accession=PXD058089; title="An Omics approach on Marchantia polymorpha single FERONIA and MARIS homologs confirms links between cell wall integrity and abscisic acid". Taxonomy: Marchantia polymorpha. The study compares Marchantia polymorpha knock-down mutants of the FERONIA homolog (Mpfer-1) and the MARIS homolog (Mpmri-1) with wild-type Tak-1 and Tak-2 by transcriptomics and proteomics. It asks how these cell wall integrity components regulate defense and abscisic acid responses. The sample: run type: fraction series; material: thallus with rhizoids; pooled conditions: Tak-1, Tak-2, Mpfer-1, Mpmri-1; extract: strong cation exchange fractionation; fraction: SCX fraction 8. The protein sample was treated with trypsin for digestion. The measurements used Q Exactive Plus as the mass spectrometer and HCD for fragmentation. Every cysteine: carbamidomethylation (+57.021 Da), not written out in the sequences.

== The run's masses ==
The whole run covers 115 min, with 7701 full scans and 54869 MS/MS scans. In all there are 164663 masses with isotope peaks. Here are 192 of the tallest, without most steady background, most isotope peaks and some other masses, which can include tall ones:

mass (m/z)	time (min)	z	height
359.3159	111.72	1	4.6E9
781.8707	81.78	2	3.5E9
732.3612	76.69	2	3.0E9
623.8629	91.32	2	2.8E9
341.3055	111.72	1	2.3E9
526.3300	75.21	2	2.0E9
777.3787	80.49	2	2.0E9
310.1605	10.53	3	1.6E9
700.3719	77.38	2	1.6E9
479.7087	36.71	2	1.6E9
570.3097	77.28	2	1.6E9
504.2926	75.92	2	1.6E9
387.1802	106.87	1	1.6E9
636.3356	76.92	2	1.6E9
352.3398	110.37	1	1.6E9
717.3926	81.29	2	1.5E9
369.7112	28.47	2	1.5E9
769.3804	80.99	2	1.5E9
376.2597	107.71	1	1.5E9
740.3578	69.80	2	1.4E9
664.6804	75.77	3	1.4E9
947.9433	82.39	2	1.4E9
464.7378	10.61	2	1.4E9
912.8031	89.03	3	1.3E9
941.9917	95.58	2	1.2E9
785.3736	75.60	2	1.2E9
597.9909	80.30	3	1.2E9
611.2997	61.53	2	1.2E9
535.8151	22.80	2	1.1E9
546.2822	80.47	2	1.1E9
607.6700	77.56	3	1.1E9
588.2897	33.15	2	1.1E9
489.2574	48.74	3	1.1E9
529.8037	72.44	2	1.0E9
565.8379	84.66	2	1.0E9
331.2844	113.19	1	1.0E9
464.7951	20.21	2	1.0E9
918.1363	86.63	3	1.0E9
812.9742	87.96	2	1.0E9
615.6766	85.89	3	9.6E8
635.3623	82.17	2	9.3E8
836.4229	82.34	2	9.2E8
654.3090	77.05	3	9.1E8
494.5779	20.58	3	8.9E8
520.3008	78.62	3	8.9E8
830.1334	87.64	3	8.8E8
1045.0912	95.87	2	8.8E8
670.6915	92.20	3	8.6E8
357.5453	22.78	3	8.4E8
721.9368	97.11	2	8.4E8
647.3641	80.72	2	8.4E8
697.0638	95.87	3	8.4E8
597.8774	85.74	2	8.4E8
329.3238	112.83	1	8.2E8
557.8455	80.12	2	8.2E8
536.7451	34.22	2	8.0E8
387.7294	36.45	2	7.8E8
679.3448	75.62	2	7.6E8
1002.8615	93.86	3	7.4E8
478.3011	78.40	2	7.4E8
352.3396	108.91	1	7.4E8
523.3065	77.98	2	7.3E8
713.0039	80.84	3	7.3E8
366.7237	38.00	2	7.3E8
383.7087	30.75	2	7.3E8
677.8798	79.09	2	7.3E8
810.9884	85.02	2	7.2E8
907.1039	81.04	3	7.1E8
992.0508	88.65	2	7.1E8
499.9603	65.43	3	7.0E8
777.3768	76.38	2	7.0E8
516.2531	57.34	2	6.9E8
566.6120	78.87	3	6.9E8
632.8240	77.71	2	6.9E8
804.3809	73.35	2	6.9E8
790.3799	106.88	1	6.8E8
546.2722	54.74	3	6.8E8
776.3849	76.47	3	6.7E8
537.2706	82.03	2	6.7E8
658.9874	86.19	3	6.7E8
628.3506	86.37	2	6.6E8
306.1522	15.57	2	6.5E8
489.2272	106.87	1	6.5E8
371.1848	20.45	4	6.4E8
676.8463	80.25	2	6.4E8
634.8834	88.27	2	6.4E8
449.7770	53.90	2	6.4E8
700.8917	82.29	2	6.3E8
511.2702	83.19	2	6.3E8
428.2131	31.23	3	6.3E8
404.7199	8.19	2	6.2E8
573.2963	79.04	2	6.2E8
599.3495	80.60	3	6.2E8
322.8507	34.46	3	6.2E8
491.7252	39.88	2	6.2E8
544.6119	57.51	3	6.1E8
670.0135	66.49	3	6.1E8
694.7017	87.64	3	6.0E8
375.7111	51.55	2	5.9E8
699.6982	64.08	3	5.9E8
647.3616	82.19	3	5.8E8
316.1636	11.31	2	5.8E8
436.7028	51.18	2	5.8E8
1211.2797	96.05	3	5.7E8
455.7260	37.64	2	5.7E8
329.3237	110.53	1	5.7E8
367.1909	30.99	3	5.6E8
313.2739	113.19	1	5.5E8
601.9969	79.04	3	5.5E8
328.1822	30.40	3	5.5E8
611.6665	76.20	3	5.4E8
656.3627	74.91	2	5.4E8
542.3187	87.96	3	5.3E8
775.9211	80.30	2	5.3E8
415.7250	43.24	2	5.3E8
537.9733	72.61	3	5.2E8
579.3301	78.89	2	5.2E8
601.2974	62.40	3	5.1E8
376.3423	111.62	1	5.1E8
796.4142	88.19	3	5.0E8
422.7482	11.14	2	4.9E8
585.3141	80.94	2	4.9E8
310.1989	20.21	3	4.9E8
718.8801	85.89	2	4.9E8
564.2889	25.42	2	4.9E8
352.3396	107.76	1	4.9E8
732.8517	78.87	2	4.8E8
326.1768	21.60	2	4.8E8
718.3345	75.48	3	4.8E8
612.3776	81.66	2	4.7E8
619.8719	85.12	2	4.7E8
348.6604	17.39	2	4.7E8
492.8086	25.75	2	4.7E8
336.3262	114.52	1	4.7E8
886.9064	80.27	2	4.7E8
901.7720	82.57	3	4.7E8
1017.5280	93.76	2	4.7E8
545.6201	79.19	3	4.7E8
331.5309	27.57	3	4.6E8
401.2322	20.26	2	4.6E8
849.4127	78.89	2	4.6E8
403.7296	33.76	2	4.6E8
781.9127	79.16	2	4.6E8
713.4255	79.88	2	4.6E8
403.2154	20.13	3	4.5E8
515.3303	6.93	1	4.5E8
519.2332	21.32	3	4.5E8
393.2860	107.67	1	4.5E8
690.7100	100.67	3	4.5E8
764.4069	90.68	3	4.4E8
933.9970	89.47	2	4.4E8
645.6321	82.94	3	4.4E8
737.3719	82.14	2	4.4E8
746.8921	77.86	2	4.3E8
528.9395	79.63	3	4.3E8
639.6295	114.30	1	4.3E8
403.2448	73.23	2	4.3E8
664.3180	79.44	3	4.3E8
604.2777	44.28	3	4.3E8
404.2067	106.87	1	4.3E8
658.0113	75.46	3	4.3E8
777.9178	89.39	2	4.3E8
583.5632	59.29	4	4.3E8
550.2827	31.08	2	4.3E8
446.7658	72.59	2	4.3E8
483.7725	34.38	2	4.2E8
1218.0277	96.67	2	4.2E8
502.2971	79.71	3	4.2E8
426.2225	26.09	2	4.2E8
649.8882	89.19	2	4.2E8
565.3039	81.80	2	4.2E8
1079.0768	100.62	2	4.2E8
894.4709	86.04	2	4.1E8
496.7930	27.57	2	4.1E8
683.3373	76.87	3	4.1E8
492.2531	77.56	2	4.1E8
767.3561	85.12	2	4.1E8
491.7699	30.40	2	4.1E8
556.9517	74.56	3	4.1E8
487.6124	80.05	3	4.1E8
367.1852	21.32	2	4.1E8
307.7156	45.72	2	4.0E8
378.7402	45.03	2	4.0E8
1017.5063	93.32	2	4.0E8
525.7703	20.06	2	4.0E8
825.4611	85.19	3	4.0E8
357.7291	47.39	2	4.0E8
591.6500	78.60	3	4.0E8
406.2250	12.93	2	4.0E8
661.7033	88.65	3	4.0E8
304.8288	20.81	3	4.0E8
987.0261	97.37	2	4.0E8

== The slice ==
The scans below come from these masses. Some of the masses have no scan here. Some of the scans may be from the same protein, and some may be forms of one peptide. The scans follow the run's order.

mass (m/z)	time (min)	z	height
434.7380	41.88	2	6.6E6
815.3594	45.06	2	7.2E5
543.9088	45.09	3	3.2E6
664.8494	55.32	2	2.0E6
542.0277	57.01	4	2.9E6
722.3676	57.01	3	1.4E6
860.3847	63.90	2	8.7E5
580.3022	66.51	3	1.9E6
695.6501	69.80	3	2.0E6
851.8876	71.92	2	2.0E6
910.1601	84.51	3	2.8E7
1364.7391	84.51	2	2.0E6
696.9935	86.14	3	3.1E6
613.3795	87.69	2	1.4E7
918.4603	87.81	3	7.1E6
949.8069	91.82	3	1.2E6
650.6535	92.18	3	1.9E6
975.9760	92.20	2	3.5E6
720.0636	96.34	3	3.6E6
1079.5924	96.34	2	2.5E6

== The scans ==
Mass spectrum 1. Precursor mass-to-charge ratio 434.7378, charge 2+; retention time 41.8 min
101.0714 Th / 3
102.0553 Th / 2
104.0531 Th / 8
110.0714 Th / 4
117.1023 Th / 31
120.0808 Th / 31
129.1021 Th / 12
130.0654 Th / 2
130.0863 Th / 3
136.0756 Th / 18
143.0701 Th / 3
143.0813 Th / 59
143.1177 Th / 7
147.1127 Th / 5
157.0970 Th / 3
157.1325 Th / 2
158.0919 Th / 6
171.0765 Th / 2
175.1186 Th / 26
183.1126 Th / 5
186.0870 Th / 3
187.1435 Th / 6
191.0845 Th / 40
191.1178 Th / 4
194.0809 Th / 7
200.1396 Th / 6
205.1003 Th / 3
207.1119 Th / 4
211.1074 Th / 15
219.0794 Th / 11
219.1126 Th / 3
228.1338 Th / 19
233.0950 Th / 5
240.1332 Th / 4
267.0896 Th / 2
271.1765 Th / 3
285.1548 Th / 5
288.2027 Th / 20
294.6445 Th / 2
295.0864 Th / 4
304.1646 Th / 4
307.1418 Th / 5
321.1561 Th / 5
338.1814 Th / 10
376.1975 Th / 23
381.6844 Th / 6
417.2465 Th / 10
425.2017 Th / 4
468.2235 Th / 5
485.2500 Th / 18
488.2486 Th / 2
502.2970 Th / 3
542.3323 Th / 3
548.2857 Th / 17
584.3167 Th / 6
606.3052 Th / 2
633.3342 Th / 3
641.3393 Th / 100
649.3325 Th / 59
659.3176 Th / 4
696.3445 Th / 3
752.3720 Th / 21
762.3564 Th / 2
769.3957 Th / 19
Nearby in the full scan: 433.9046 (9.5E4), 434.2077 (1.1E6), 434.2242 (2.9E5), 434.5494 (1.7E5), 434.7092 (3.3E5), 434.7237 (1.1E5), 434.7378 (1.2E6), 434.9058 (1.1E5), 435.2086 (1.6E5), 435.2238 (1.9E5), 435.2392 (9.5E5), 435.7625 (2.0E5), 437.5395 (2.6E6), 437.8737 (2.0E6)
Fragment ions: 175.1186 is y1 +R, 338.1814 is y2 +Y, 485.2500 is y3 +F, 584.3167 is y4 +V, 641.3393 is y5 +G, 769.3957 is y6 +Q, 228.1338 is b2 +VQ, 285.1548 is b3 +G, 158.0919 is y1-NH3, 321.1561 is y2-NH3, 468.2235 is y3-NH3, 752.3720 is y6-NH3, 211.1074 is b2-NH3, 200.1396 is a2, 129.1021 is internal-GV-CO, 157.0970 is internal-GV, 186.0870 is internal-QG, 304.1646 is internal-GVF, 101.0714 is imm(Q), 120.0808 is imm(F), 136.0756 is imm(Y)
Possible peptides: {"VQGVFYR": "high"}
Protein: acylphosphatase (AXG93_424s1020, A0A176WBP9)

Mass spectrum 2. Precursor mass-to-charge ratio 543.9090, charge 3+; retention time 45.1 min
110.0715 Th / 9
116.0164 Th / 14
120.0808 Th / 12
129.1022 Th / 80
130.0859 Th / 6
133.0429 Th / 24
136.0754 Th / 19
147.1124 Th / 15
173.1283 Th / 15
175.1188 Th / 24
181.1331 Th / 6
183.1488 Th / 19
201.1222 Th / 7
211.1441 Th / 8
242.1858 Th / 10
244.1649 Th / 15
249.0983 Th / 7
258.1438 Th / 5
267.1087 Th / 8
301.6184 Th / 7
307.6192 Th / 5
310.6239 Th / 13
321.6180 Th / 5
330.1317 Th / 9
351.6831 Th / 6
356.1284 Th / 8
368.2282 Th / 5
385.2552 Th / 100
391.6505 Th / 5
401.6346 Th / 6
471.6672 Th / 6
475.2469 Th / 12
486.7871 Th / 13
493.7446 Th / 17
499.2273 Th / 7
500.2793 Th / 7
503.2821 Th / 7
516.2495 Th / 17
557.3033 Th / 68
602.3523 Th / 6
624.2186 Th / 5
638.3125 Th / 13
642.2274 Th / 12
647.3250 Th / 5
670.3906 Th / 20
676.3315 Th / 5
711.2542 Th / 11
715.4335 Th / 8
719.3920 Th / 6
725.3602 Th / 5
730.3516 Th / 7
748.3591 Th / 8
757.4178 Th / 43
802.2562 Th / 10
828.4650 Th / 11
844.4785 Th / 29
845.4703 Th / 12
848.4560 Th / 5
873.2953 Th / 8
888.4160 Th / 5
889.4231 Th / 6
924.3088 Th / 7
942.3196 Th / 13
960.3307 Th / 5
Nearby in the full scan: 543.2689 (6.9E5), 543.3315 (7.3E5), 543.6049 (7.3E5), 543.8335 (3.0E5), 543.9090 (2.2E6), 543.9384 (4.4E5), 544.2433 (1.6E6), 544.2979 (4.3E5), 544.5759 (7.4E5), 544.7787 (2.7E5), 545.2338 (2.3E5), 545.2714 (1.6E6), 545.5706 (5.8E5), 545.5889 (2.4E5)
Fragment ions: 175.1188 is y1 +R, 385.2552 is y3 +PL, 500.2793 is y4 +D, 557.3033 is y5 +G, 670.3906 is y6 +I, 757.4178 is y7 +S, 828.4650 is y8 +A, 267.1087 is b2 +EH, 642.2274 is b6, 321.6180 is b6^2, 802.2562 is b7 +C, 401.6346 is b7^2, 873.2953 is b8 +A, 960.3307 is b9 +S, 368.2282 is y3-NH3, 249.0983 is b2-H2O, 624.2186 is b6-H2O, 942.3196 is b9-H2O, 471.6672 is b9-H2O^2, 173.1283 is internal-SI-CO, 183.1488 is internal-PL-CO, 201.1222 is internal-SI, 211.1441 is internal-PL, 258.1438 is internal-SIG, 110.0715 is imm(H), 133.0429 is imm(C(cam))
Possible peptides: {"EHGTGCCASIGDPLR": "high"}
Protein: F-box domain-containing protein (AXG93_638s1020, A0A176W505)

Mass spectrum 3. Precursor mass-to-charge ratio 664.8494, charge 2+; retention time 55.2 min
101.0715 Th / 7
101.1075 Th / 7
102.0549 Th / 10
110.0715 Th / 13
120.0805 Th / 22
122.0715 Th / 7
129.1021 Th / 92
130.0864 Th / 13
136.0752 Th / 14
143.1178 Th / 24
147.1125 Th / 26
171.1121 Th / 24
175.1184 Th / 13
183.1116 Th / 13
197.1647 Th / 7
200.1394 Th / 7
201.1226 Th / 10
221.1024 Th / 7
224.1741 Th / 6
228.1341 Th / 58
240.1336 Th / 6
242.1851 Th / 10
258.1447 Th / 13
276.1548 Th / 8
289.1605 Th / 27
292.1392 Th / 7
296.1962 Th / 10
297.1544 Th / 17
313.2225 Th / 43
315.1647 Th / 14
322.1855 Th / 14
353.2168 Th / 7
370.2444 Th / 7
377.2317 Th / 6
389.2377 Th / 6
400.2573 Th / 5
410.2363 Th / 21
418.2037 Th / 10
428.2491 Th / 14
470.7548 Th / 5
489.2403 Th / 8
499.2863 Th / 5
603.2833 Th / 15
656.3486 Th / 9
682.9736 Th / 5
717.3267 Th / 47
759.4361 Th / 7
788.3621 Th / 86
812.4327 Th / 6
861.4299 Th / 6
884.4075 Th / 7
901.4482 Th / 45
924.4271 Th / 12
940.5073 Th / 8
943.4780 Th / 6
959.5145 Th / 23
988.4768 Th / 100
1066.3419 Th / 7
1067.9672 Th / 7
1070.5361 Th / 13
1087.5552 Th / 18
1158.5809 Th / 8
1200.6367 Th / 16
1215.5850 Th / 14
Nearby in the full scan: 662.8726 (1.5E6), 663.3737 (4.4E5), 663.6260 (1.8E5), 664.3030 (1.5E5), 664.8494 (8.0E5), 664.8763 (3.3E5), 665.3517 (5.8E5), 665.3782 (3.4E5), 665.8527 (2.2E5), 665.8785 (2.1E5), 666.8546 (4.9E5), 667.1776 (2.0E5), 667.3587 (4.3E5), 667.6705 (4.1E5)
Fragment ions: 175.1184 is y1 +R, 289.1605 is y3 +GG, 418.2037 is y4 +E, 489.2403 is y5 +A, 603.2833 is y6 +N, 717.3267 is y7 +N, 788.3621 is y8 +A, 901.4482 is y9 +L, 988.4768 is y10 +S, 1158.5809 is y12 +GL, 171.1121 is b2 +IG, 228.1341 is b3 +G, 428.2491 is b5 +LS, 410.2363 is b5-H2O, 143.1178 is a2, 200.1394 is a3, 400.2573 is a5, 183.1116 is internal-LS-H2O, 201.1226 is internal-LS, 240.1336 is internal-GLS-H2O, 258.1447 is internal-GLS, 315.1647 is internal-GGLS, 102.0549 is imm(E)
Possible peptides: {"IGGLSLANNAEGGR": "high"}
Protein: Peroxin/Ferlin domain-containing protein (AXG93_1504s1030, A0A176VPH3)
Probably co-isolated: KLQAELEQLEK, 2+, precursor 664.87. Ions: 147.1125 is y1, 242.1851 is b2, 276.1548 is y2, 370.2444 is b3, 389.2377 is y3, 940.5073 is b8, 1087.5552 is y9, 1200.6367 is y10

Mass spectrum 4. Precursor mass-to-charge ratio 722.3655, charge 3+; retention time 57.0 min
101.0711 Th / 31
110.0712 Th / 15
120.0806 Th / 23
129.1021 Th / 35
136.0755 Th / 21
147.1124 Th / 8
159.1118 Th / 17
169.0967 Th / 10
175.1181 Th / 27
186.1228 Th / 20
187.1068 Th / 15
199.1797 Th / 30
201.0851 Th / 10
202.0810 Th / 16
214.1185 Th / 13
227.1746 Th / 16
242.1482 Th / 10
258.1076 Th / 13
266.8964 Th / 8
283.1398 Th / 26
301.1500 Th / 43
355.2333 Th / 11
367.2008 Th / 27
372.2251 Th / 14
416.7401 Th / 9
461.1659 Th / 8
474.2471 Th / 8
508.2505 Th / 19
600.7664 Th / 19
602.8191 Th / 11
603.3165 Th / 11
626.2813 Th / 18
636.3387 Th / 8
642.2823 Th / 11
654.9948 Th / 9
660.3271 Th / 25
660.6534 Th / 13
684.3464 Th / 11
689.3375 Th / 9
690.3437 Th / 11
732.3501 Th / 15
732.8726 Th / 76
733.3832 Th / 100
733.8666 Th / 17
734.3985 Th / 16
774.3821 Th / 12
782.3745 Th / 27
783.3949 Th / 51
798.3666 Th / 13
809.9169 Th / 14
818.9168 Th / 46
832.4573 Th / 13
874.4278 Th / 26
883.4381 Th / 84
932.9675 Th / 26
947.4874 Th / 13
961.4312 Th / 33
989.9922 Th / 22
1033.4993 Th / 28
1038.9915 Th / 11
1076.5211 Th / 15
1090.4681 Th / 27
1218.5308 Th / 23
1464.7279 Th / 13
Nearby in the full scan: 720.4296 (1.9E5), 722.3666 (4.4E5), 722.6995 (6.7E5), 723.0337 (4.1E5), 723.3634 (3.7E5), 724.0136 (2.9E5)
Fragment ions: 175.1181 is y1 +R, 508.2505 is y4 +GFE, 636.3387 is y5 +K, 733.3832 is y6 +P, 367.2008 is y6^2, 832.4573 is y7 +V, 416.7401 is y7^2, 947.4874 is y8 +D, 474.2471 is y8^2, 1076.5211 is y9 +E, 602.8191 is y10^2 +K, 684.3464 is y11^2 +Y, 1464.7279 is y12 +P, 732.8726 is y12^2, 783.3949 is y13^2 +T, 818.9168 is y14^2 +A, 883.4381 is y15^2 +E, 932.9675 is y16^2 +V, 989.9922 is y17^2 +N, 660.3271 is y17^3, 1033.4993 is y18^2 +S, 689.3375 is y18^3, 187.1068 is b2 +VS, 301.1500 is b3 +N, 774.3821 is y13-H2O^2, 809.9169 is y14-H2O^2, 874.4278 is y15-H2O^2, 169.0967 is b2-H2O, 283.1398 is b3-H2O, 159.1118 is a2, 186.1228 is internal-KG, 201.0851 is internal-EA, 202.0810 is internal-SN, 214.1185 is internal-NV, 732.3501 is internal-PYKEDV, 120.0806 is imm(F), 136.0755 is imm(Y), 603.3165 is y10^2 M+1
Possible peptides: {"VSNVEATPYKEDVPKGFER": "high"}
Protein: acylphosphatase (AXG93_424s1020, A0A176WBP9)

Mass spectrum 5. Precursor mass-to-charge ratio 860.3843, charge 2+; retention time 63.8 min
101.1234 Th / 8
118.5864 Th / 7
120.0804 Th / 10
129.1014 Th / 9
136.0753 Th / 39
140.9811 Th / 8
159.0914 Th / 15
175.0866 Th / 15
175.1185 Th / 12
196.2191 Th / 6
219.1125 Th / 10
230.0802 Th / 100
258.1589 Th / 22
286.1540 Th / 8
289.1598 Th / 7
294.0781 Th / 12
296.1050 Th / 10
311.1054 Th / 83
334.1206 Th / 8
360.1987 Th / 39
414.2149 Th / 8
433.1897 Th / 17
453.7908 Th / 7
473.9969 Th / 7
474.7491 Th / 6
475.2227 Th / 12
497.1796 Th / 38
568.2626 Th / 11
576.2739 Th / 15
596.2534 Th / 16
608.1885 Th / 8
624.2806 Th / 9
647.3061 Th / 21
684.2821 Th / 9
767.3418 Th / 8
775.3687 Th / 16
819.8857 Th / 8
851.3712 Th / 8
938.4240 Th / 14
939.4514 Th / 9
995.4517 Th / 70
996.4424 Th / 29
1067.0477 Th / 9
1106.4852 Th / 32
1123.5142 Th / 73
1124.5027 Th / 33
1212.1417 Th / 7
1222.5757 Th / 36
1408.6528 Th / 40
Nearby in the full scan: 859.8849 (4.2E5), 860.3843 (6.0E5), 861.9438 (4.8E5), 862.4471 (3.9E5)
Fragment ions: 175.1185 is y1 +R, 289.1598 is y3 +GG, 360.1987 is y4 +A, 475.2227 is y5 +D, 576.2739 is y6 +T, 647.3061 is y7 +A, 775.3687 is y8 +Q, 938.4240 is y9 +Y, 995.4517 is y10 +G, 1123.5142 is y11 +Q, 1222.5757 is y12 +V, 1408.6528 is y13 +W, 311.1054 is b2 +YM(+15.99), 497.1796 is b3 +W, 596.2534 is b4 +V, 1106.4852 is y11-NH3, 851.3712 is precursor-NH3^2, 258.1589 is internal-WV-CO, 286.1540 is internal-WV, 334.1206 is internal-M(+15.99)W, 414.2149 is internal-WVQ, 433.1897 is internal-M(+15.99)WV, 136.0753 is imm(Y), 159.0914 is imm(W)
Possible peptides: {"YM(+15.99)WVQGYQATDAGGR at M+1": "high"}
Protein: F-box domain-containing protein (AXG93_638s1020, A0A176W505)

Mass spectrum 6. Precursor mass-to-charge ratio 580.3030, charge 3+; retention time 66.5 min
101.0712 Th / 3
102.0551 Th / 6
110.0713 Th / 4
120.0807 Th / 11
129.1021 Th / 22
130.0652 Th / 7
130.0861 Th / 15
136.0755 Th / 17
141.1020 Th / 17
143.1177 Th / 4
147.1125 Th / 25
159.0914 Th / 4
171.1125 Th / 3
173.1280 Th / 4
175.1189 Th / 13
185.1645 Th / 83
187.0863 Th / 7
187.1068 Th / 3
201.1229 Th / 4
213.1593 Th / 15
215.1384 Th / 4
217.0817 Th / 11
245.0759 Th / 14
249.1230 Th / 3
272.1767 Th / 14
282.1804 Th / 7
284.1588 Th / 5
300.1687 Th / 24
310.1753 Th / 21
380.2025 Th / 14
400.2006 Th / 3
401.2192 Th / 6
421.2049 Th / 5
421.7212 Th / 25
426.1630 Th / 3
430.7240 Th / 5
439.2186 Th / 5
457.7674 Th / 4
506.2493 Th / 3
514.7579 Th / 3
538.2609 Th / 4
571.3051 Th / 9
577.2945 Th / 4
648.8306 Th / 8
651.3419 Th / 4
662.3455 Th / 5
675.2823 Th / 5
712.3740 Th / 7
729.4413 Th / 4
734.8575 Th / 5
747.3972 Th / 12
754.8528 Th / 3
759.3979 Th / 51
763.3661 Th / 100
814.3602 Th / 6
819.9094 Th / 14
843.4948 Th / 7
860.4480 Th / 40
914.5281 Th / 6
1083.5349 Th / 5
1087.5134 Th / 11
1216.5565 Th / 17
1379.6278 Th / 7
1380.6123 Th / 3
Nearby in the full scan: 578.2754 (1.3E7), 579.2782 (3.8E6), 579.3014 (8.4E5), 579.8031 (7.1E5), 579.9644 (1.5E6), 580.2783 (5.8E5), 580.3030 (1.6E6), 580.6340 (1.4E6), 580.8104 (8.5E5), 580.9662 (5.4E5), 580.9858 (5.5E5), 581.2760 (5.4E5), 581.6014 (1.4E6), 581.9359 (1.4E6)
Fragment ions: 147.1125 is y1 +K, 310.1753 is y2 +Y, 439.2186 is y3 +E, 814.3602 is y6 +PYD, 1083.5349 is y8 +LR, 648.8306 is y10^2 +NV, 734.8575 is y12^2 +GD, 763.3661 is y13^2 +G, 819.9094 is y14^2 +I, 213.1593 is b2 +VI, 129.1021 is y1-H2O, 130.0861 is y1-NH3, 421.2049 is y3-H2O, 754.8528 is y13-NH3^2, 538.2609 is b6-H2O, 185.1645 is a2, 143.1177 is internal-IG-CO, 171.1125 is internal-IG, 217.0817 is internal-DE-CO, 245.0759 is internal-DE, 102.0551 is imm(E), 136.0755 is imm(Y)
Possible peptides: {"VIGGDNVLRPYDEYK at M+1": "fairly high"}
Protein: Peroxin/Ferlin domain-containing protein (AXG93_1504s1030, A0A176VPH3)

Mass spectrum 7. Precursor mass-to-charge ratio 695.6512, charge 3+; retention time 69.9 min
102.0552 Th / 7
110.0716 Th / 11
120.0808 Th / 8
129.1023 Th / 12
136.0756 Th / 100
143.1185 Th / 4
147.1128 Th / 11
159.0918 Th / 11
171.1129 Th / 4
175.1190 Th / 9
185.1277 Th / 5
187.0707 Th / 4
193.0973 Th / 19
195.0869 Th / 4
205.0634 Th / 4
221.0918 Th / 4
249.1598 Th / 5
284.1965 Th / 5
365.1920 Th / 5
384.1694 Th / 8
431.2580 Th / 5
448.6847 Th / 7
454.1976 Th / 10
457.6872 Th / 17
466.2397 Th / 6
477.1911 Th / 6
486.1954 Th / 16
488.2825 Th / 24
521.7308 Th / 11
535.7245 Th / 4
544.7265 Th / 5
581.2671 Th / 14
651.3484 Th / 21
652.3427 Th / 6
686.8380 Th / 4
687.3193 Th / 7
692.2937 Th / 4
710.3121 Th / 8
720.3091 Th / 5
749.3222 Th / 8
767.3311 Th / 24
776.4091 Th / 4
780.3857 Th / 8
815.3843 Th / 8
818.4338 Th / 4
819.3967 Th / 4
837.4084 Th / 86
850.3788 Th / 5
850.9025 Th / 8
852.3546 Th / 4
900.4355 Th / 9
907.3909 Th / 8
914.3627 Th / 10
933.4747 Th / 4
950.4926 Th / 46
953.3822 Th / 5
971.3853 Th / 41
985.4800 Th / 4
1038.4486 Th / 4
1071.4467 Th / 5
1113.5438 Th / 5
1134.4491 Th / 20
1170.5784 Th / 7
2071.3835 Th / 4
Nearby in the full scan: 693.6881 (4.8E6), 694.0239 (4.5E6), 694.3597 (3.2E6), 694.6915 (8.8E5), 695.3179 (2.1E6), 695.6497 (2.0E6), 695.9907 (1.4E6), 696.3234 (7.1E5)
Fragment ions: 147.1128 is y1 +K, 431.2580 is y4 +GNL, 488.2825 is y5 +G, 651.3484 is y6 +Y, 780.3857 is y7 +E, 837.4084 is y8 +G, 950.4926 is y9 +I, 1113.5438 is y10 +Y, 1170.5784 is y11 +G, 195.0869 is b2 +HG, 365.1920 is b4 +GL, 466.2397 is b5 +T, 581.2671 is b6 +D, 710.3121 is b7 +E, 767.3311 is b8 +G, 384.1694 is b8^2, 914.3627 is b9 +M(+15.99), 457.6872 is b9^2, 971.3853 is b10 +G, 486.1954 is b10^2, 1134.4491 is b11 +Y, 129.1023 is y1-H2O, 819.3967 is y8-H2O, 933.4747 is y9-NH3, 692.2937 is b7-H2O, 749.3222 is b8-H2O, 448.6847 is b9-H2O^2, 907.3909 is b10-CH4SO, 953.3822 is b10-H2O, 477.1911 is b10-H2O^2, 143.1185 is internal-GL-CO, 171.1129 is internal-GL, 187.0707 is internal-EG, 193.0973 is internal-GY-CO, 205.0634 is internal-GM(+15.99), 221.0918 is internal-GY, 102.0552 is imm(E), 110.0716 is imm(H), 136.0756 is imm(Y)
Possible peptides: {"HGGLTDEGM(+15.99)GYIGEYGGNLK at M+1": "high"}
Protein: F-box domain-containing protein (AXG93_638s1020, A0A176W505)

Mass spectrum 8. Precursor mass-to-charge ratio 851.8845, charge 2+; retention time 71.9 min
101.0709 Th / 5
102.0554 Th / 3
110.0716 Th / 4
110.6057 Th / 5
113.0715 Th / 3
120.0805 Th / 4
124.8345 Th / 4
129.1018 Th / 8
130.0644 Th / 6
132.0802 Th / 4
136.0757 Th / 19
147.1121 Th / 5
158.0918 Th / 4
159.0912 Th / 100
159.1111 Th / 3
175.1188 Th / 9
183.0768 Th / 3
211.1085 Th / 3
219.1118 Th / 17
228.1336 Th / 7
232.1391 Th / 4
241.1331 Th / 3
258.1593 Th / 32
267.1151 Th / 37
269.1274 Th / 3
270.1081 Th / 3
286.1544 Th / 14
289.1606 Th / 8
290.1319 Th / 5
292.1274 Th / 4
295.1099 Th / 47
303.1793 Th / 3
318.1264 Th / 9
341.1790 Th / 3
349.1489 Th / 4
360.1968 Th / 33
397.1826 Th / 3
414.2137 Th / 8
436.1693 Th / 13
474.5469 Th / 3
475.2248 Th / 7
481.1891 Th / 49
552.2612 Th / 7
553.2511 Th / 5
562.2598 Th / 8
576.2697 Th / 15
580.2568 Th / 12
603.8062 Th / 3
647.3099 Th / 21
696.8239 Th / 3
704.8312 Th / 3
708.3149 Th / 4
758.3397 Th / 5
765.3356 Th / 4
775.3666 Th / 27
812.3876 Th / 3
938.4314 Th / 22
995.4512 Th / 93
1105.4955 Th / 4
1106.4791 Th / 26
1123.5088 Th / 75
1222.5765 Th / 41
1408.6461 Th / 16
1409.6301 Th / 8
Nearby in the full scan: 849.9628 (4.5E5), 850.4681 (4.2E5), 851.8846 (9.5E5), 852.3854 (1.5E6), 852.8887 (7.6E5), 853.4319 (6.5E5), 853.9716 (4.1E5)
Fragment ions: 175.1188 is y1 +R, 232.1391 is y2 +G, 289.1606 is y3 +G, 360.1968 is y4 +A, 475.2248 is y5 +D, 576.2697 is y6 +T, 647.3099 is y7 +A, 775.3666 is y8 +Q, 938.4314 is y9 +Y, 995.4512 is y10 +G, 1123.5088 is y11 +Q, 562.2598 is y11^2, 1222.5765 is y12 +V, 1408.6461 is y13 +W, 704.8312 is y13^2, 295.1099 is b2 +YM, 481.1891 is b3 +W, 580.2568 is b4 +V, 708.3149 is b5 +Q, 765.3356 is b6 +G, 158.0918 is y1-NH3, 758.3397 is y8-NH3, 1105.4955 is y11-H2O, 1106.4791 is y11-NH3, 553.2511 is y11-H2O^2, 267.1151 is a2, 552.2612 is a4, 228.1336 is internal-VQ, 258.1593 is internal-WV-CO, 286.1544 is internal-WV, 290.1319 is internal-MW-CO, 292.1274 is internal-YQ, 318.1264 is internal-MW, 349.1489 is internal-QGY, 414.2137 is internal-WVQ, 101.0709 is imm(Q), 136.0757 is imm(Y), 159.0912 is imm(W)
Possible peptides: {"YMWVQGYQATDAGGR": "high"}
Protein: F-box domain-containing protein (AXG93_638s1020, A0A176W505)

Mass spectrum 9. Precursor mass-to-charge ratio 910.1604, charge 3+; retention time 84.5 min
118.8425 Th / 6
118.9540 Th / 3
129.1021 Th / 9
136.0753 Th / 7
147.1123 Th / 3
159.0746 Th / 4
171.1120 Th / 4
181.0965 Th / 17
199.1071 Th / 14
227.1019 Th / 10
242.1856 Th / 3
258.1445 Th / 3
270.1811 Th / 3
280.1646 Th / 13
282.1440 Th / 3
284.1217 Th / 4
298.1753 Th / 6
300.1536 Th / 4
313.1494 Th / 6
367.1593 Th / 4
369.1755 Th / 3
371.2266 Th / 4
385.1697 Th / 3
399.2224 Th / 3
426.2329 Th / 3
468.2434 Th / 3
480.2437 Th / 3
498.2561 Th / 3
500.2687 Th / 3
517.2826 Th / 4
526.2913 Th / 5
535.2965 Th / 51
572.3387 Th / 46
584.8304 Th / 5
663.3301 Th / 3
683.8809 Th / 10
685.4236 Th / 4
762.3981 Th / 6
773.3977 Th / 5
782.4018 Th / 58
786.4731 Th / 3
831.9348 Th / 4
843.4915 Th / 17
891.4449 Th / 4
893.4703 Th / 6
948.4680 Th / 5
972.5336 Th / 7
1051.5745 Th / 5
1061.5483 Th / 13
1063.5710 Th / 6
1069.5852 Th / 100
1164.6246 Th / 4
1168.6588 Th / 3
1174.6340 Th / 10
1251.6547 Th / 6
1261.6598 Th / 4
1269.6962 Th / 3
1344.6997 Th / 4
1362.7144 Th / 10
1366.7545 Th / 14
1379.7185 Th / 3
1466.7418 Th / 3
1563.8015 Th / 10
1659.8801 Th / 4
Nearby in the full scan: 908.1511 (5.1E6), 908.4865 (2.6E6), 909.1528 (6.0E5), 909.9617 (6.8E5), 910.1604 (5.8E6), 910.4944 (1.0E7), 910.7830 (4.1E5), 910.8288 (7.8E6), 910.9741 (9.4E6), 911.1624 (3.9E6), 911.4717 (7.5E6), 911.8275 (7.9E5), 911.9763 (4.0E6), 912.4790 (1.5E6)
Fragment ions: 147.1123 is y1 +K, 572.3387 is y5, 685.4236 is y6 +I, 786.4731 is y7 +T, 843.4915 is y8 +G, 972.5336 is y9 +E, 1069.5852 is y10 +P, 535.2965 is y10^2, 1168.6588 is y11 +V, 584.8304 is y11^2, 1269.6962 is y12 +T, 1366.7545 is y13 +P, 683.8809 is y13^2, 242.1856 is b2 +LK, 371.2266 is b3 +E, 500.2687 is b4 +E, 663.3301 is b5 +Y, 762.3981 is b6 +V, 891.4449 is b7 +E, 948.4680 is b8 +G, 1061.5483 is b9 +L, 1174.6340 is b10 +I, 1261.6598 is b11 +S, 1362.7144 is b12 +T, 1659.8801 is b15 +PTV, 129.1021 is y1-H2O, 1051.5745 is y10-H2O, 526.2913 is y10-H2O^2, 1344.6997 is b12-H2O, 171.1120 is internal-GL, 181.0965 is internal-TP-H2O, 199.1071 is internal-TP, 227.1019 is internal-PE, 280.1646 is internal-PTV-H2O, 282.1440 is internal-EGL-H2O, 284.1217 is internal-PEG, 298.1753 is internal-PTV, 300.1536 is internal-EGL, 313.1494 is internal-PSQ, 385.1697 is internal-PEGT, 399.2224 is internal-VEGL, 426.2329 is internal-IPSQ, 498.2561 is internal-PEGTI, 136.0753 is imm(Y)
Possible peptides: {"LKEEYVEGLISTPTVPEGTIPSQLK": "high"}
Protein: Plastid lipid-associated protein/fibrillin conserved domain-containing protein (AXG93_4368s1520, A0A176VZP0)
Probably co-isolated: SAVPSGASTGIYEALELR, 2+, precursor 910.97. Ions: 159.0746 is b2, 258.1445 is b3, 893.4703 is y7, 1063.5710 is y9, 1164.6246 is y10, 1251.6547 is y11, 1379.7185 is y13, 1466.7418 is y14, 1563.8015 is y15

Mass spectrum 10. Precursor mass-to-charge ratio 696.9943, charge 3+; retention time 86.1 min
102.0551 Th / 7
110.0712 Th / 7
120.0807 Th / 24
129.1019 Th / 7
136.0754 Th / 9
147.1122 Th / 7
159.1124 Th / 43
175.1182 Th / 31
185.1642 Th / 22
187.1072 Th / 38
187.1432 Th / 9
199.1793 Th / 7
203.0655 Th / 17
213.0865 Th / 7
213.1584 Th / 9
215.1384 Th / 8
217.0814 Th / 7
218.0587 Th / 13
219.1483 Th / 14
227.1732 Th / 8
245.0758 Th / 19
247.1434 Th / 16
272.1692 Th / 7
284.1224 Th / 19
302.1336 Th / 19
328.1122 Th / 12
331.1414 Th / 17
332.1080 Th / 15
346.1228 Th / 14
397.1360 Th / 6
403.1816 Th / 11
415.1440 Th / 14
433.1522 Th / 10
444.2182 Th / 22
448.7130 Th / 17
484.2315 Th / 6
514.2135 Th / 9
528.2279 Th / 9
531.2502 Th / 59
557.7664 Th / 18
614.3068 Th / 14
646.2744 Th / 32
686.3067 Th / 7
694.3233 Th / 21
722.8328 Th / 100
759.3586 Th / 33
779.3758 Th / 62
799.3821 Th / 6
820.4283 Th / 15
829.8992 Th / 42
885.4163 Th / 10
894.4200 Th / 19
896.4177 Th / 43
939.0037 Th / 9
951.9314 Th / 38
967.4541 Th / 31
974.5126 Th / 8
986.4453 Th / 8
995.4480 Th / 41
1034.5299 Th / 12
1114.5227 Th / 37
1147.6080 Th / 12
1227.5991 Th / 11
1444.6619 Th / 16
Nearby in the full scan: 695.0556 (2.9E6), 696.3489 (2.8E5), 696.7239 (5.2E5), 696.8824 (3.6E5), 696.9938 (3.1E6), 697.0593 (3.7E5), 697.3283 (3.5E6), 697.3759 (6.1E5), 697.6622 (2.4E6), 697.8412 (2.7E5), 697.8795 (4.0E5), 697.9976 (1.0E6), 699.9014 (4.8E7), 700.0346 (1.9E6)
Fragment ions: 175.1182 is y1 +R, 444.2182 is y4 +PGD, 531.2502 is y5 +S, 646.2744 is y6 +D, 759.3586 is y7 +L, 896.4177 is y8 +H, 448.7130 is y8^2, 967.4541 is y9 +A, 484.2315 is y9^2, 1114.5227 is y10 +F, 557.7664 is y10^2, 1227.5991 is y11 +I, 614.3068 is y11^2, 694.3233 is y12^2 +C, 1444.6619 is y13 +G, 722.8328 is y13^2, 779.3758 is y14^2 +L, 829.8992 is y15^2 +T, 894.4200 is y16^2 +E, 951.9314 is y17^2 +D, 995.4480 is y18^2 +S, 187.1072 is b2 +VS, 302.1336 is b3 +D, 885.4163 is y16-H2O^2, 986.4453 is y18-H2O^2, 284.1224 is b3-H2O, 514.2135 is b5-H2O, 159.1124 is a2, 187.1432 is internal-TL-CO, 203.0655 is internal-SD, 215.1384 is internal-TL, 217.0814 is internal-DE-CO, 218.0587 is internal-GC, 245.0758 is internal-DE, 328.1122 is internal-DET-H2O, 331.1414 is internal-LGC, 332.1080 is internal-SDE, 346.1228 is internal-DET, 433.1522 is internal-SDET, 102.0551 is imm(E), 110.0712 is imm(H), 120.0807 is imm(F)
Possible peptides: {"VSDETLGCIFAHLDSPGDR": "high"}
Protein: F-box domain-containing protein (AXG93_638s1020, A0A176W505)

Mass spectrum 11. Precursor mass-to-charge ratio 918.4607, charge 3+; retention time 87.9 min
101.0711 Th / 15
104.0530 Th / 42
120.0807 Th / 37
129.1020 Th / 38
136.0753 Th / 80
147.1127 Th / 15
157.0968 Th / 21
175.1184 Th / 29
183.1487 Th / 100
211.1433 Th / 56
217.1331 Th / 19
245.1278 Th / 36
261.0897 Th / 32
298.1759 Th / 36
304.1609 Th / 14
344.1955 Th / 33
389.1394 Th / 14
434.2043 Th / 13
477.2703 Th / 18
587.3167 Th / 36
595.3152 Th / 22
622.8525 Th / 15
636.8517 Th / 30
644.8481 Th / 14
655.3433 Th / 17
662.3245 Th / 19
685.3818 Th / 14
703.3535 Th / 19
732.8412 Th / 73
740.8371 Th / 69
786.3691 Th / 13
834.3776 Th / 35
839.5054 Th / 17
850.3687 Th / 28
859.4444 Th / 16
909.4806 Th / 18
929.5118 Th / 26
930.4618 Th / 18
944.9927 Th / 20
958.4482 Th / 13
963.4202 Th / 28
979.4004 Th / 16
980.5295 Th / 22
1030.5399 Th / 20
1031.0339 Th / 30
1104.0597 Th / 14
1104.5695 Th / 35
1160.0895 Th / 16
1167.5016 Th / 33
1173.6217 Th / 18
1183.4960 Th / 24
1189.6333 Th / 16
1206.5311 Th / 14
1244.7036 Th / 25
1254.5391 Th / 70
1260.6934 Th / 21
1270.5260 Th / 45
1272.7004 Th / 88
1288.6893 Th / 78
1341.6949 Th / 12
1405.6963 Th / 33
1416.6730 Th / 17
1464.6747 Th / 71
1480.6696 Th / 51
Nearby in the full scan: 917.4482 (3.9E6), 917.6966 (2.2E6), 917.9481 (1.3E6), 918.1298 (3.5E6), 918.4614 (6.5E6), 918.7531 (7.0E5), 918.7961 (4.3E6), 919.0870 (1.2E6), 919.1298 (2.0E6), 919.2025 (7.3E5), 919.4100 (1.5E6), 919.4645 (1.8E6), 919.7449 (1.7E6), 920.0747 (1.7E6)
Fragment ions: 147.1127 is y1 +K, 477.2703 is y5, 1405.6963 is y13, 703.3535 is y13^2, 859.4444 is y16^2 +AQL, 1030.5399 is y20^2, 1104.0597 is y21^2 +F, 157.0968 is b2 +GV, 1341.6949 is y13-CH4SO, 129.1020 is a2, 101.0711 is imm(Q), 104.0530 is imm(M), 120.0807 is imm(F), 1031.0339 is y20^2 M+1, 1104.5695 is y21^2 M+1
Possible peptides: {"GVMEQFTAAVAQLPDNM(+15.99)KDIVSSGVK at M+2": "medium", "GVMEQFTAAVAQ(+0.98)LPDNM(+15.99)KDIVSSGVK at M+1": "very low", "GVMEQ(+0.98)FTAAVAQLPDNM(+15.99)KDIVSSGVK at M+1": "very low"}
The 1 Da shift has two readings: isotope or deamidation.
Protein: Plastid lipid-associated protein/fibrillin conserved domain-containing protein (AXG93_4368s1520, A0A176VZP0)

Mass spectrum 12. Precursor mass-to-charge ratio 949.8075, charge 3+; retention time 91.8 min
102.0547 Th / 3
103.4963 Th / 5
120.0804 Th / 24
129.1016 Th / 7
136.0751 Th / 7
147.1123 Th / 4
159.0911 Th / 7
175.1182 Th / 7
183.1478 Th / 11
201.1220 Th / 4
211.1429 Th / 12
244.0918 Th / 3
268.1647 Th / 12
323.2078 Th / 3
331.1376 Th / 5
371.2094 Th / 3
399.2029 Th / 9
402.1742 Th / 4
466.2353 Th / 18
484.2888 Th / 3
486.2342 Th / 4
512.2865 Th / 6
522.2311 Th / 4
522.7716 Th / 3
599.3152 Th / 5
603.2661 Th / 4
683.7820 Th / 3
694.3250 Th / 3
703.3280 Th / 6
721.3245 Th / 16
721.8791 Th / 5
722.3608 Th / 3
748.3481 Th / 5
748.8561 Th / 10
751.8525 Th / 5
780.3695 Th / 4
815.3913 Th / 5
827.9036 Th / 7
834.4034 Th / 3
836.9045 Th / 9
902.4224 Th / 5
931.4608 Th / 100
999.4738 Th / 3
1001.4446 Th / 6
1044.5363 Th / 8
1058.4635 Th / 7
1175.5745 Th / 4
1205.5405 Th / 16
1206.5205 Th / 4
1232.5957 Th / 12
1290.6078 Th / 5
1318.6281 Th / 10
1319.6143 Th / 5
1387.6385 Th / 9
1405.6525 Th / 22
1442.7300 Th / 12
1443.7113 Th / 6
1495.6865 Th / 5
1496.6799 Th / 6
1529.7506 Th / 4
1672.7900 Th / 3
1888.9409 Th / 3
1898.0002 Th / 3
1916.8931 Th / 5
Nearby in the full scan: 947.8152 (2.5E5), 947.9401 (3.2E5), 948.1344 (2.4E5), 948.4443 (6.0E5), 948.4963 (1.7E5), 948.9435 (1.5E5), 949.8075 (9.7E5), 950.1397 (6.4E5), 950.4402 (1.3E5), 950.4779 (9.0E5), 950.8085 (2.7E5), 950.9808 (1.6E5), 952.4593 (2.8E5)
Fragment ions: 147.1123 is y1 +K, 522.2311 is y4 +NCT, 721.3245 is y6 +AQ, 834.4034 is y7 +I, 931.4608 is y8 +P, 466.2353 is y8^2, 1044.5363 is y9 +I, 522.7716 is y9^2, 1175.5745 is y10 +M, 1232.5957 is y11 +G, 1442.7300 is y13 +PL, 721.8791 is y13^2, 1529.7506 is y14 +S, 484.2888 is b4, 815.3913 is b7 +ESD, 1001.4446 is b9 +GE, 1058.4635 is b10 +G, 1205.5405 is b11 +F, 603.2661 is b11^2, 1318.6281 is b12 +L, 1405.6525 is b13 +S, 703.3280 is b13^2, 751.8525 is b14^2 +P, 1672.7900 is b16 +LG, 836.9045 is b16^2, 902.4224 is b17^2 +M, 1916.8931 is b18 +I, 129.1016 is y1-H2O, 1387.6385 is b13-H2O, 694.3250 is b13-H2O^2, 827.9036 is b16-H2O^2, 1888.9409 is a18, 183.1478 is internal-PL-CO, 201.1220 is internal-LS, 211.1429 is internal-PL, 244.0918 is internal-GEG, 268.1647 is internal-PLG, 399.2029 is internal-PLGM, 512.2865 is internal-PLGMI, 102.0547 is imm(E), 120.0804 is imm(F)
Possible peptides: {"IRVDESDGEGFLSPLGMIPIAQNCTK": "high"}
Protein: F-box domain-containing protein (AXG93_638s1020, A0A176W505)

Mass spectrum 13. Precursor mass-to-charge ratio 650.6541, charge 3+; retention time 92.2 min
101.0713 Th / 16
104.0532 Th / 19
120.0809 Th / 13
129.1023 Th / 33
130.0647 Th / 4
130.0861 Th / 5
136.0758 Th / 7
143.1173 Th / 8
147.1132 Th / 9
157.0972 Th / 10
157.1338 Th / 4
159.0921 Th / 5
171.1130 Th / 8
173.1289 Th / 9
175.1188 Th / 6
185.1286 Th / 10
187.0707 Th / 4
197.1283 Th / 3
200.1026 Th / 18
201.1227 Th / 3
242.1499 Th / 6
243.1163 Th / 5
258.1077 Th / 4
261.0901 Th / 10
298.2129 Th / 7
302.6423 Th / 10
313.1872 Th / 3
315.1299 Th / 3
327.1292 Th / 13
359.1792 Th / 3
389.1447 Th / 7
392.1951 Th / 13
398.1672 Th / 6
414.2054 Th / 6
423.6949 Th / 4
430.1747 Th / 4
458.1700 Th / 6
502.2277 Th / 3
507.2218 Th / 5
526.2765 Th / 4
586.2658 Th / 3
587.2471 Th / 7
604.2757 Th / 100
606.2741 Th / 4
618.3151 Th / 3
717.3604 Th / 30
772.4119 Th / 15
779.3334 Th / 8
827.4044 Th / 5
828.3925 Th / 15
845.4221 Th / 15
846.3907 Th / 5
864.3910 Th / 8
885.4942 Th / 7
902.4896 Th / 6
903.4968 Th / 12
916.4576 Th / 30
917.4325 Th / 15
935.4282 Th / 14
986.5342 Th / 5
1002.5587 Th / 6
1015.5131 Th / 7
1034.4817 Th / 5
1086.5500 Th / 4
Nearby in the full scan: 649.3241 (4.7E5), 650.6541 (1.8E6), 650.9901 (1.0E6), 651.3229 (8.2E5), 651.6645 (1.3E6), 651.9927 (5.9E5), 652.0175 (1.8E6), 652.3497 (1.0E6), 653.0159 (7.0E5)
Fragment ions: 147.1132 is y1 +K, 392.1951 is y3 +NM, 507.2218 is y4 +D, 604.2757 is y5 +P, 302.6423 is y5^2, 717.3604 is y6 +L, 359.1792 is y6^2, 845.4221 is y7 +Q, 916.4576 is y8 +A, 1015.5131 is y9 +V, 1086.5500 is y10 +A, 157.0972 is b2 +GV, 864.3910 is b8, 935.4282 is b9 +A, 1034.4817 is b10 +V, 130.0861 is y1-NH3, 586.2658 is y5-H2O, 587.2471 is y5-NH3, 827.4044 is y7-H2O, 828.3925 is y7-NH3, 414.2054 is y7-H2O^2, 846.3907 is b8-H2O, 917.4325 is b9-H2O, 129.1023 is a2, 143.1173 is internal-AV-CO, 171.1130 is internal-AV, 200.1026 is internal-AQ, 242.1499 is internal-QL, 258.1077 is internal-EQ, 261.0901 is internal-ME, 313.1872 is internal-AQL, 327.1292 is internal-PDN, 458.1700 is internal-PDNM, 101.0713 is imm(Q), 104.0532 is imm(M), 120.0809 is imm(F)
Possible peptides: {"GVMEQFTAAVAQLPDNMK": "high"}
Protein: Plastid lipid-associated protein/fibrillin conserved domain-containing protein (AXG93_4368s1520, A0A176VZP0)
Probably co-isolated: DAQTIFVFGFR, 2+, precursor 650.84. Ions: 175.1188 is y1, 187.0707 is b2, 315.1299 is b3, 526.2765 is y4, 772.4119 is y6, 885.4942 is y7

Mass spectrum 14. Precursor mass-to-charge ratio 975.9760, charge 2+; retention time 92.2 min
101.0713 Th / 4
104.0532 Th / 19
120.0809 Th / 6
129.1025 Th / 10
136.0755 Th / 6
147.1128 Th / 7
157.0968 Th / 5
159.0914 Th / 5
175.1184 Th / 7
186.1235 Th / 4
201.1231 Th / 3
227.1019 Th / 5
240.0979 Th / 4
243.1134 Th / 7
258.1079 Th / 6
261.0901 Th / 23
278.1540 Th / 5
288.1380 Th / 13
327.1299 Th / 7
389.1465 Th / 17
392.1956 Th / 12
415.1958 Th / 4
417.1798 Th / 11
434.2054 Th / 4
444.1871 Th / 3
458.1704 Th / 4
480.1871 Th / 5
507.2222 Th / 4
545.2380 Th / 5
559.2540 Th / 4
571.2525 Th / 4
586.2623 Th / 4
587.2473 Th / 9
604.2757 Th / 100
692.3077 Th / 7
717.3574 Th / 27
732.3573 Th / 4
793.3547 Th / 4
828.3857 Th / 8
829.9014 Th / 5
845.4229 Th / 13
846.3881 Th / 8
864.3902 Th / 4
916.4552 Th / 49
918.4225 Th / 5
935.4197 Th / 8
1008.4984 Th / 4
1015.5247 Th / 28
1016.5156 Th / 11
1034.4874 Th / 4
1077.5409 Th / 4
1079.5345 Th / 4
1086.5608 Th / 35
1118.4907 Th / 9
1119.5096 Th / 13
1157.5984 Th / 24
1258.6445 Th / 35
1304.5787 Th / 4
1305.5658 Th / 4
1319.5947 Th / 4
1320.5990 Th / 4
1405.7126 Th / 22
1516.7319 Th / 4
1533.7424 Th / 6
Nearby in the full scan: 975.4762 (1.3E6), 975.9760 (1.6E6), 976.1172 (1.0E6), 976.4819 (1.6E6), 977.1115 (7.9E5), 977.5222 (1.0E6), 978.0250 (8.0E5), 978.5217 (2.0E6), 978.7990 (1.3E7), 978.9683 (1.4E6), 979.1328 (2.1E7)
Fragment ions: 147.1128 is y1 +K, 278.1540 is y2 +M, 392.1956 is y3 +N, 507.2222 is y4 +D, 604.2757 is y5 +P, 717.3574 is y6 +L, 845.4229 is y7 +Q, 916.4552 is y8 +A, 1015.5247 is y9 +V, 1086.5608 is y10 +A, 1157.5984 is y11 +A, 1258.6445 is y12 +T, 1405.7126 is y13 +F, 157.0968 is b2 +GV, 288.1380 is b3 +M, 417.1798 is b4 +E, 545.2380 is b5 +Q, 692.3077 is b6 +F, 793.3547 is b7 +T, 864.3902 is b8 +A, 935.4197 is b9 +A, 1034.4874 is b10 +V, 586.2623 is y5-H2O, 587.2473 is y5-NH3, 828.3857 is y7-NH3, 1516.7319 is y14-NH3, 846.3881 is b8-H2O, 129.1025 is a2, 240.0979 is internal-EQ-H2O, 258.1079 is internal-EQ, 261.0901 is internal-ME, 327.1299 is internal-PDN, 389.1465 is internal-MEQ, 458.1704 is internal-PDNM, 101.0713 is imm(Q), 104.0532 is imm(M), 120.0809 is imm(F)
Possible peptides: {"GVMEQFTAAVAQLPDNMK at M+1": "high"}
Protein: Plastid lipid-associated protein/fibrillin conserved domain-containing protein (AXG93_4368s1520, A0A176VZP0)

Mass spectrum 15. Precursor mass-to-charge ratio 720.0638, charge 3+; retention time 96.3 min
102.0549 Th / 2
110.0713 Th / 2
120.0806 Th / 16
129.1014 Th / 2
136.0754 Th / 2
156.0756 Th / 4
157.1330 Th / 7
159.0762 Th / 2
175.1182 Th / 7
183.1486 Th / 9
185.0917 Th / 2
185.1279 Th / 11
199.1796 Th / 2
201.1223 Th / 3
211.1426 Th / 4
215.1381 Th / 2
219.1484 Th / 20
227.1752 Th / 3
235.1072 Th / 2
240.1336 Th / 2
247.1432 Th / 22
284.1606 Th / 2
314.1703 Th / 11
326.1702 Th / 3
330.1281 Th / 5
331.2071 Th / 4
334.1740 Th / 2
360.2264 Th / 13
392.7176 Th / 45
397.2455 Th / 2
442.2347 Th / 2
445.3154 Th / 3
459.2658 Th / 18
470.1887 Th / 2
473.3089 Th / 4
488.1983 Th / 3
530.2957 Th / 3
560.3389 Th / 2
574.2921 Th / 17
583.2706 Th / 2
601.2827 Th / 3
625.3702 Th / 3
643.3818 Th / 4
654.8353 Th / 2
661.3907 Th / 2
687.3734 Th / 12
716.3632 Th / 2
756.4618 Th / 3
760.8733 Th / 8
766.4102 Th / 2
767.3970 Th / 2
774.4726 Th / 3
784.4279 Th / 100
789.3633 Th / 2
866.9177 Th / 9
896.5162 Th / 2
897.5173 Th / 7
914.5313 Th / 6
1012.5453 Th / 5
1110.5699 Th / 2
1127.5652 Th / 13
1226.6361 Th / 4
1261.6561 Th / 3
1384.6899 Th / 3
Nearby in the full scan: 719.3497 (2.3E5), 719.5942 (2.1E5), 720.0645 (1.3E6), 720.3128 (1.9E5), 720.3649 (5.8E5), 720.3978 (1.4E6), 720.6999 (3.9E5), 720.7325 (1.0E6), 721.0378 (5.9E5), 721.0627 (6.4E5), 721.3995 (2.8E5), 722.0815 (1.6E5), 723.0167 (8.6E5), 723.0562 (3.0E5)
Fragment ions: 175.1182 is y1 +R, 331.2071 is y3 +GV, 459.2658 is y4 +Q, 574.2921 is y5 +D, 687.3734 is y6 +L, 784.4279 is y7 +P, 392.7176 is y7^2, 897.5173 is y8 +L, 1012.5453 is y9 +D, 1127.5652 is y10 +D, 1226.6361 is y11 +V, 1384.6899 is y13 +GT, 247.1432 is b2 +FV, 360.2264 is b3 +L, 473.3089 is b4 +L, 560.3389 is b5 +S, 661.3907 is b6 +T, 774.4726 is b7 +L, 1261.6561 is b12, 442.2347 is y4-NH3, 766.4102 is y7-H2O, 767.3970 is y7-NH3, 643.3818 is b6-H2O, 756.4618 is b7-H2O, 914.5313 is b9-H2O, 219.1484 is a2, 445.3154 is a4, 159.0762 is internal-GT, 183.1486 is internal-LP-CO, 199.1796 is internal-LL-CO, 201.1223 is internal-LS, 211.1426 is internal-LP, 215.1381 is internal-TL, 227.1752 is internal-LL, 326.1702 is internal-DLP, 330.1281 is internal-VDD, 120.0806 is imm(F)
Possible peptides: {"FVLLSTLGTVDDLPLDQGVR": "high"}
Protein: F-box domain-containing protein (AXG93_638s1020, A0A176W505)

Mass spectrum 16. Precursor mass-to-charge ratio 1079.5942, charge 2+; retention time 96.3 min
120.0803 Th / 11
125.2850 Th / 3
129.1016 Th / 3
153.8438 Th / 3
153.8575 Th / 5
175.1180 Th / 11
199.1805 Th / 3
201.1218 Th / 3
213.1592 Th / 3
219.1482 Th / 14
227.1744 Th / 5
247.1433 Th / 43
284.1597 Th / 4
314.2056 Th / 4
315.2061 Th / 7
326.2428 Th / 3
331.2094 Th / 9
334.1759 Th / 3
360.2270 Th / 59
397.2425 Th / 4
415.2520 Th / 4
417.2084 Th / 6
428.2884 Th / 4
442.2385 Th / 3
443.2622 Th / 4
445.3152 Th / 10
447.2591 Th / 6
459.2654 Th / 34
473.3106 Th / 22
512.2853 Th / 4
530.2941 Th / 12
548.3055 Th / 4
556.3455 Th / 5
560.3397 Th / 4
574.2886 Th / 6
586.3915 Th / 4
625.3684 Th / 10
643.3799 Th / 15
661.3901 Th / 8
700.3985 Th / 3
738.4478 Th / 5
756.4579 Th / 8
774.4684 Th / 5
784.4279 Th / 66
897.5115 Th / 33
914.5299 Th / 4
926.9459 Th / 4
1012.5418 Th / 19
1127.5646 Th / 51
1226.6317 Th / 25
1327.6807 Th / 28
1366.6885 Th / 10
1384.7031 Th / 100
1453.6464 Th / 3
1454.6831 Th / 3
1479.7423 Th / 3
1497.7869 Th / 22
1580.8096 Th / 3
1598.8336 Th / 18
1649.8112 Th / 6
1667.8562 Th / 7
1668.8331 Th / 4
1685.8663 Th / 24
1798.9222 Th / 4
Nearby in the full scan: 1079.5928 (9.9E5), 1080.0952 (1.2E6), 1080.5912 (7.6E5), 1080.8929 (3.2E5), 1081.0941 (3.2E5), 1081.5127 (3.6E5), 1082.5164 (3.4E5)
The same neutral mass as scan 15, at another charge and at about the same time. Recurring here: that scan's y4, y5, y7, y8, y9, y10, y11 and y13.
Fragment ions: 175.1180 is y1 +R, 331.2094 is y3 +GV, 459.2654 is y4 +Q, 574.2886 is y5 +D, 784.4279 is y7 +PL, 897.5115 is y8 +L, 1012.5418 is y9 +D, 1127.5646 is y10 +D, 1226.6317 is y11 +V, 1327.6807 is y12 +T, 1384.7031 is y13 +G, 1497.7869 is y14 +L, 1598.8336 is y15 +T, 1685.8663 is y16 +S, 247.1433 is b2 +FV, 360.2270 is b3 +L, 473.3106 is b4 +L, 560.3397 is b5 +S, 661.3901 is b6 +T, 774.4684 is b7 +L, 442.2385 is y4-NH3, 1366.6885 is y13-H2O, 1580.8096 is y15-H2O, 1667.8562 is y16-H2O, 1668.8331 is y16-NH3, 643.3799 is b6-H2O, 756.4579 is b7-H2O, 914.5299 is b9-H2O, 219.1482 is a2, 445.3152 is a4, 199.1805 is internal-LL-CO, 201.1218 is internal-LS, 213.1592 is internal-VL, 227.1744 is internal-LL, 314.2056 is internal-LLS, 326.2428 is internal-VLL, 415.2520 is internal-LLST, 120.0803 is imm(F)
Possible peptides: {"FVLLSTLGTVDDLPLDQGVR": "high"}
Protein: F-box domain-containing protein (AXG93_638s1020, A0A176W505)

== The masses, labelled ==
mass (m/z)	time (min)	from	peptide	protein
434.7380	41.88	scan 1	VQGVFYR	acylphosphatase (A0A176WBP9)
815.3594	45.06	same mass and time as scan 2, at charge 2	EHGTGCCASIGDPLR	F-box domain-containing protein (A0A176W505)
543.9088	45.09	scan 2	EHGTGCCASIGDPLR	F-box domain-containing protein (A0A176W505)
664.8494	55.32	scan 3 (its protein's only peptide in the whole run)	IGGLSLANNAEGGR	Peroxin/Ferlin domain-containing protein (A0A176VPH3) (rests on one peptide)
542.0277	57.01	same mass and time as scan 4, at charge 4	VSNVEATPYKEDVPKGFER	acylphosphatase (A0A176WBP9)
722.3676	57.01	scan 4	VSNVEATPYKEDVPKGFER	acylphosphatase (A0A176WBP9)
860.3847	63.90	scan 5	YM(+15.99)WVQGYQATDAGGR at M+1	F-box domain-containing protein (A0A176W505)
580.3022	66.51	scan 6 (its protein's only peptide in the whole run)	VIGGDNVLRPYDEYK at M+1	Peroxin/Ferlin domain-containing protein (A0A176VPH3) (rests on one peptide)
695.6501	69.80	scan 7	HGGLTDEGM(+15.99)GYIGEYGGNLK at M+1	F-box domain-containing protein (A0A176W505)
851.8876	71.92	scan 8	YMWVQGYQATDAGGR	F-box domain-containing protein (A0A176W505)
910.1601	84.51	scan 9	LKEEYVEGLISTPTVPEGTIPSQLK	Plastid lipid-associated protein/fibrillin conserved domain-containing protein (A0A176VZP0)
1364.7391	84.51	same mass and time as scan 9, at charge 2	LKEEYVEGLISTPTVPEGTIPSQLK	Plastid lipid-associated protein/fibrillin conserved domain-containing protein (A0A176VZP0)
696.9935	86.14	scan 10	VSDETLGCIFAHLDSPGDR	F-box domain-containing protein (A0A176W505)
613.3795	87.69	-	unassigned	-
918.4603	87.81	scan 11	GVMEQFTAAVAQLPDNM(+15.99)KDIVSSGVK at M+2 (uncertain)	Plastid lipid-associated protein/fibrillin conserved domain-containing protein (A0A176VZP0)
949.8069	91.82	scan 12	IRVDESDGEGFLSPLGMIPIAQNCTK	F-box domain-containing protein (A0A176W505)
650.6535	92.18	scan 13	GVMEQFTAAVAQLPDNMK	Plastid lipid-associated protein/fibrillin conserved domain-containing protein (A0A176VZP0)
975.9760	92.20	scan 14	GVMEQFTAAVAQLPDNMK at M+1	Plastid lipid-associated protein/fibrillin conserved domain-containing protein (A0A176VZP0)
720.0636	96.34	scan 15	FVLLSTLGTVDDLPLDQGVR	F-box domain-containing protein (A0A176W505)
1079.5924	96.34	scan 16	FVLLSTLGTVDDLPLDQGVR	F-box domain-containing protein (A0A176W505)

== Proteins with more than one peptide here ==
- Scans 1 and 4: 2 peptides of acylphosphatase (AXG93_424s1020, A0A176WBP9). These scans cover residues 115-121 and 172-190 of its 195 residues.
- Scans 2, 5, 7, 8, 10, 12, 15 and 16: 6 peptides of F-box domain-containing protein (AXG93_638s1020, A0A176W505). These scans cover residues 12-30, 309-323, 402-427, 458-477, 495-514 and 566-580 of its 636 residues.
- Scans 3 and 6: 2 peptides of Peroxin/Ferlin domain-containing protein (AXG93_1504s1030, A0A176VPH3). These scans cover residues 611-624 and 1247-1261 of its 1744 residues.
- Scans 9, 11, 13 and 14: 3 peptides of Plastid lipid-associated protein/fibrillin conserved domain-containing protein (AXG93_4368s1520, A0A176VZP0). These scans cover residues 215-265 of its 315 residues.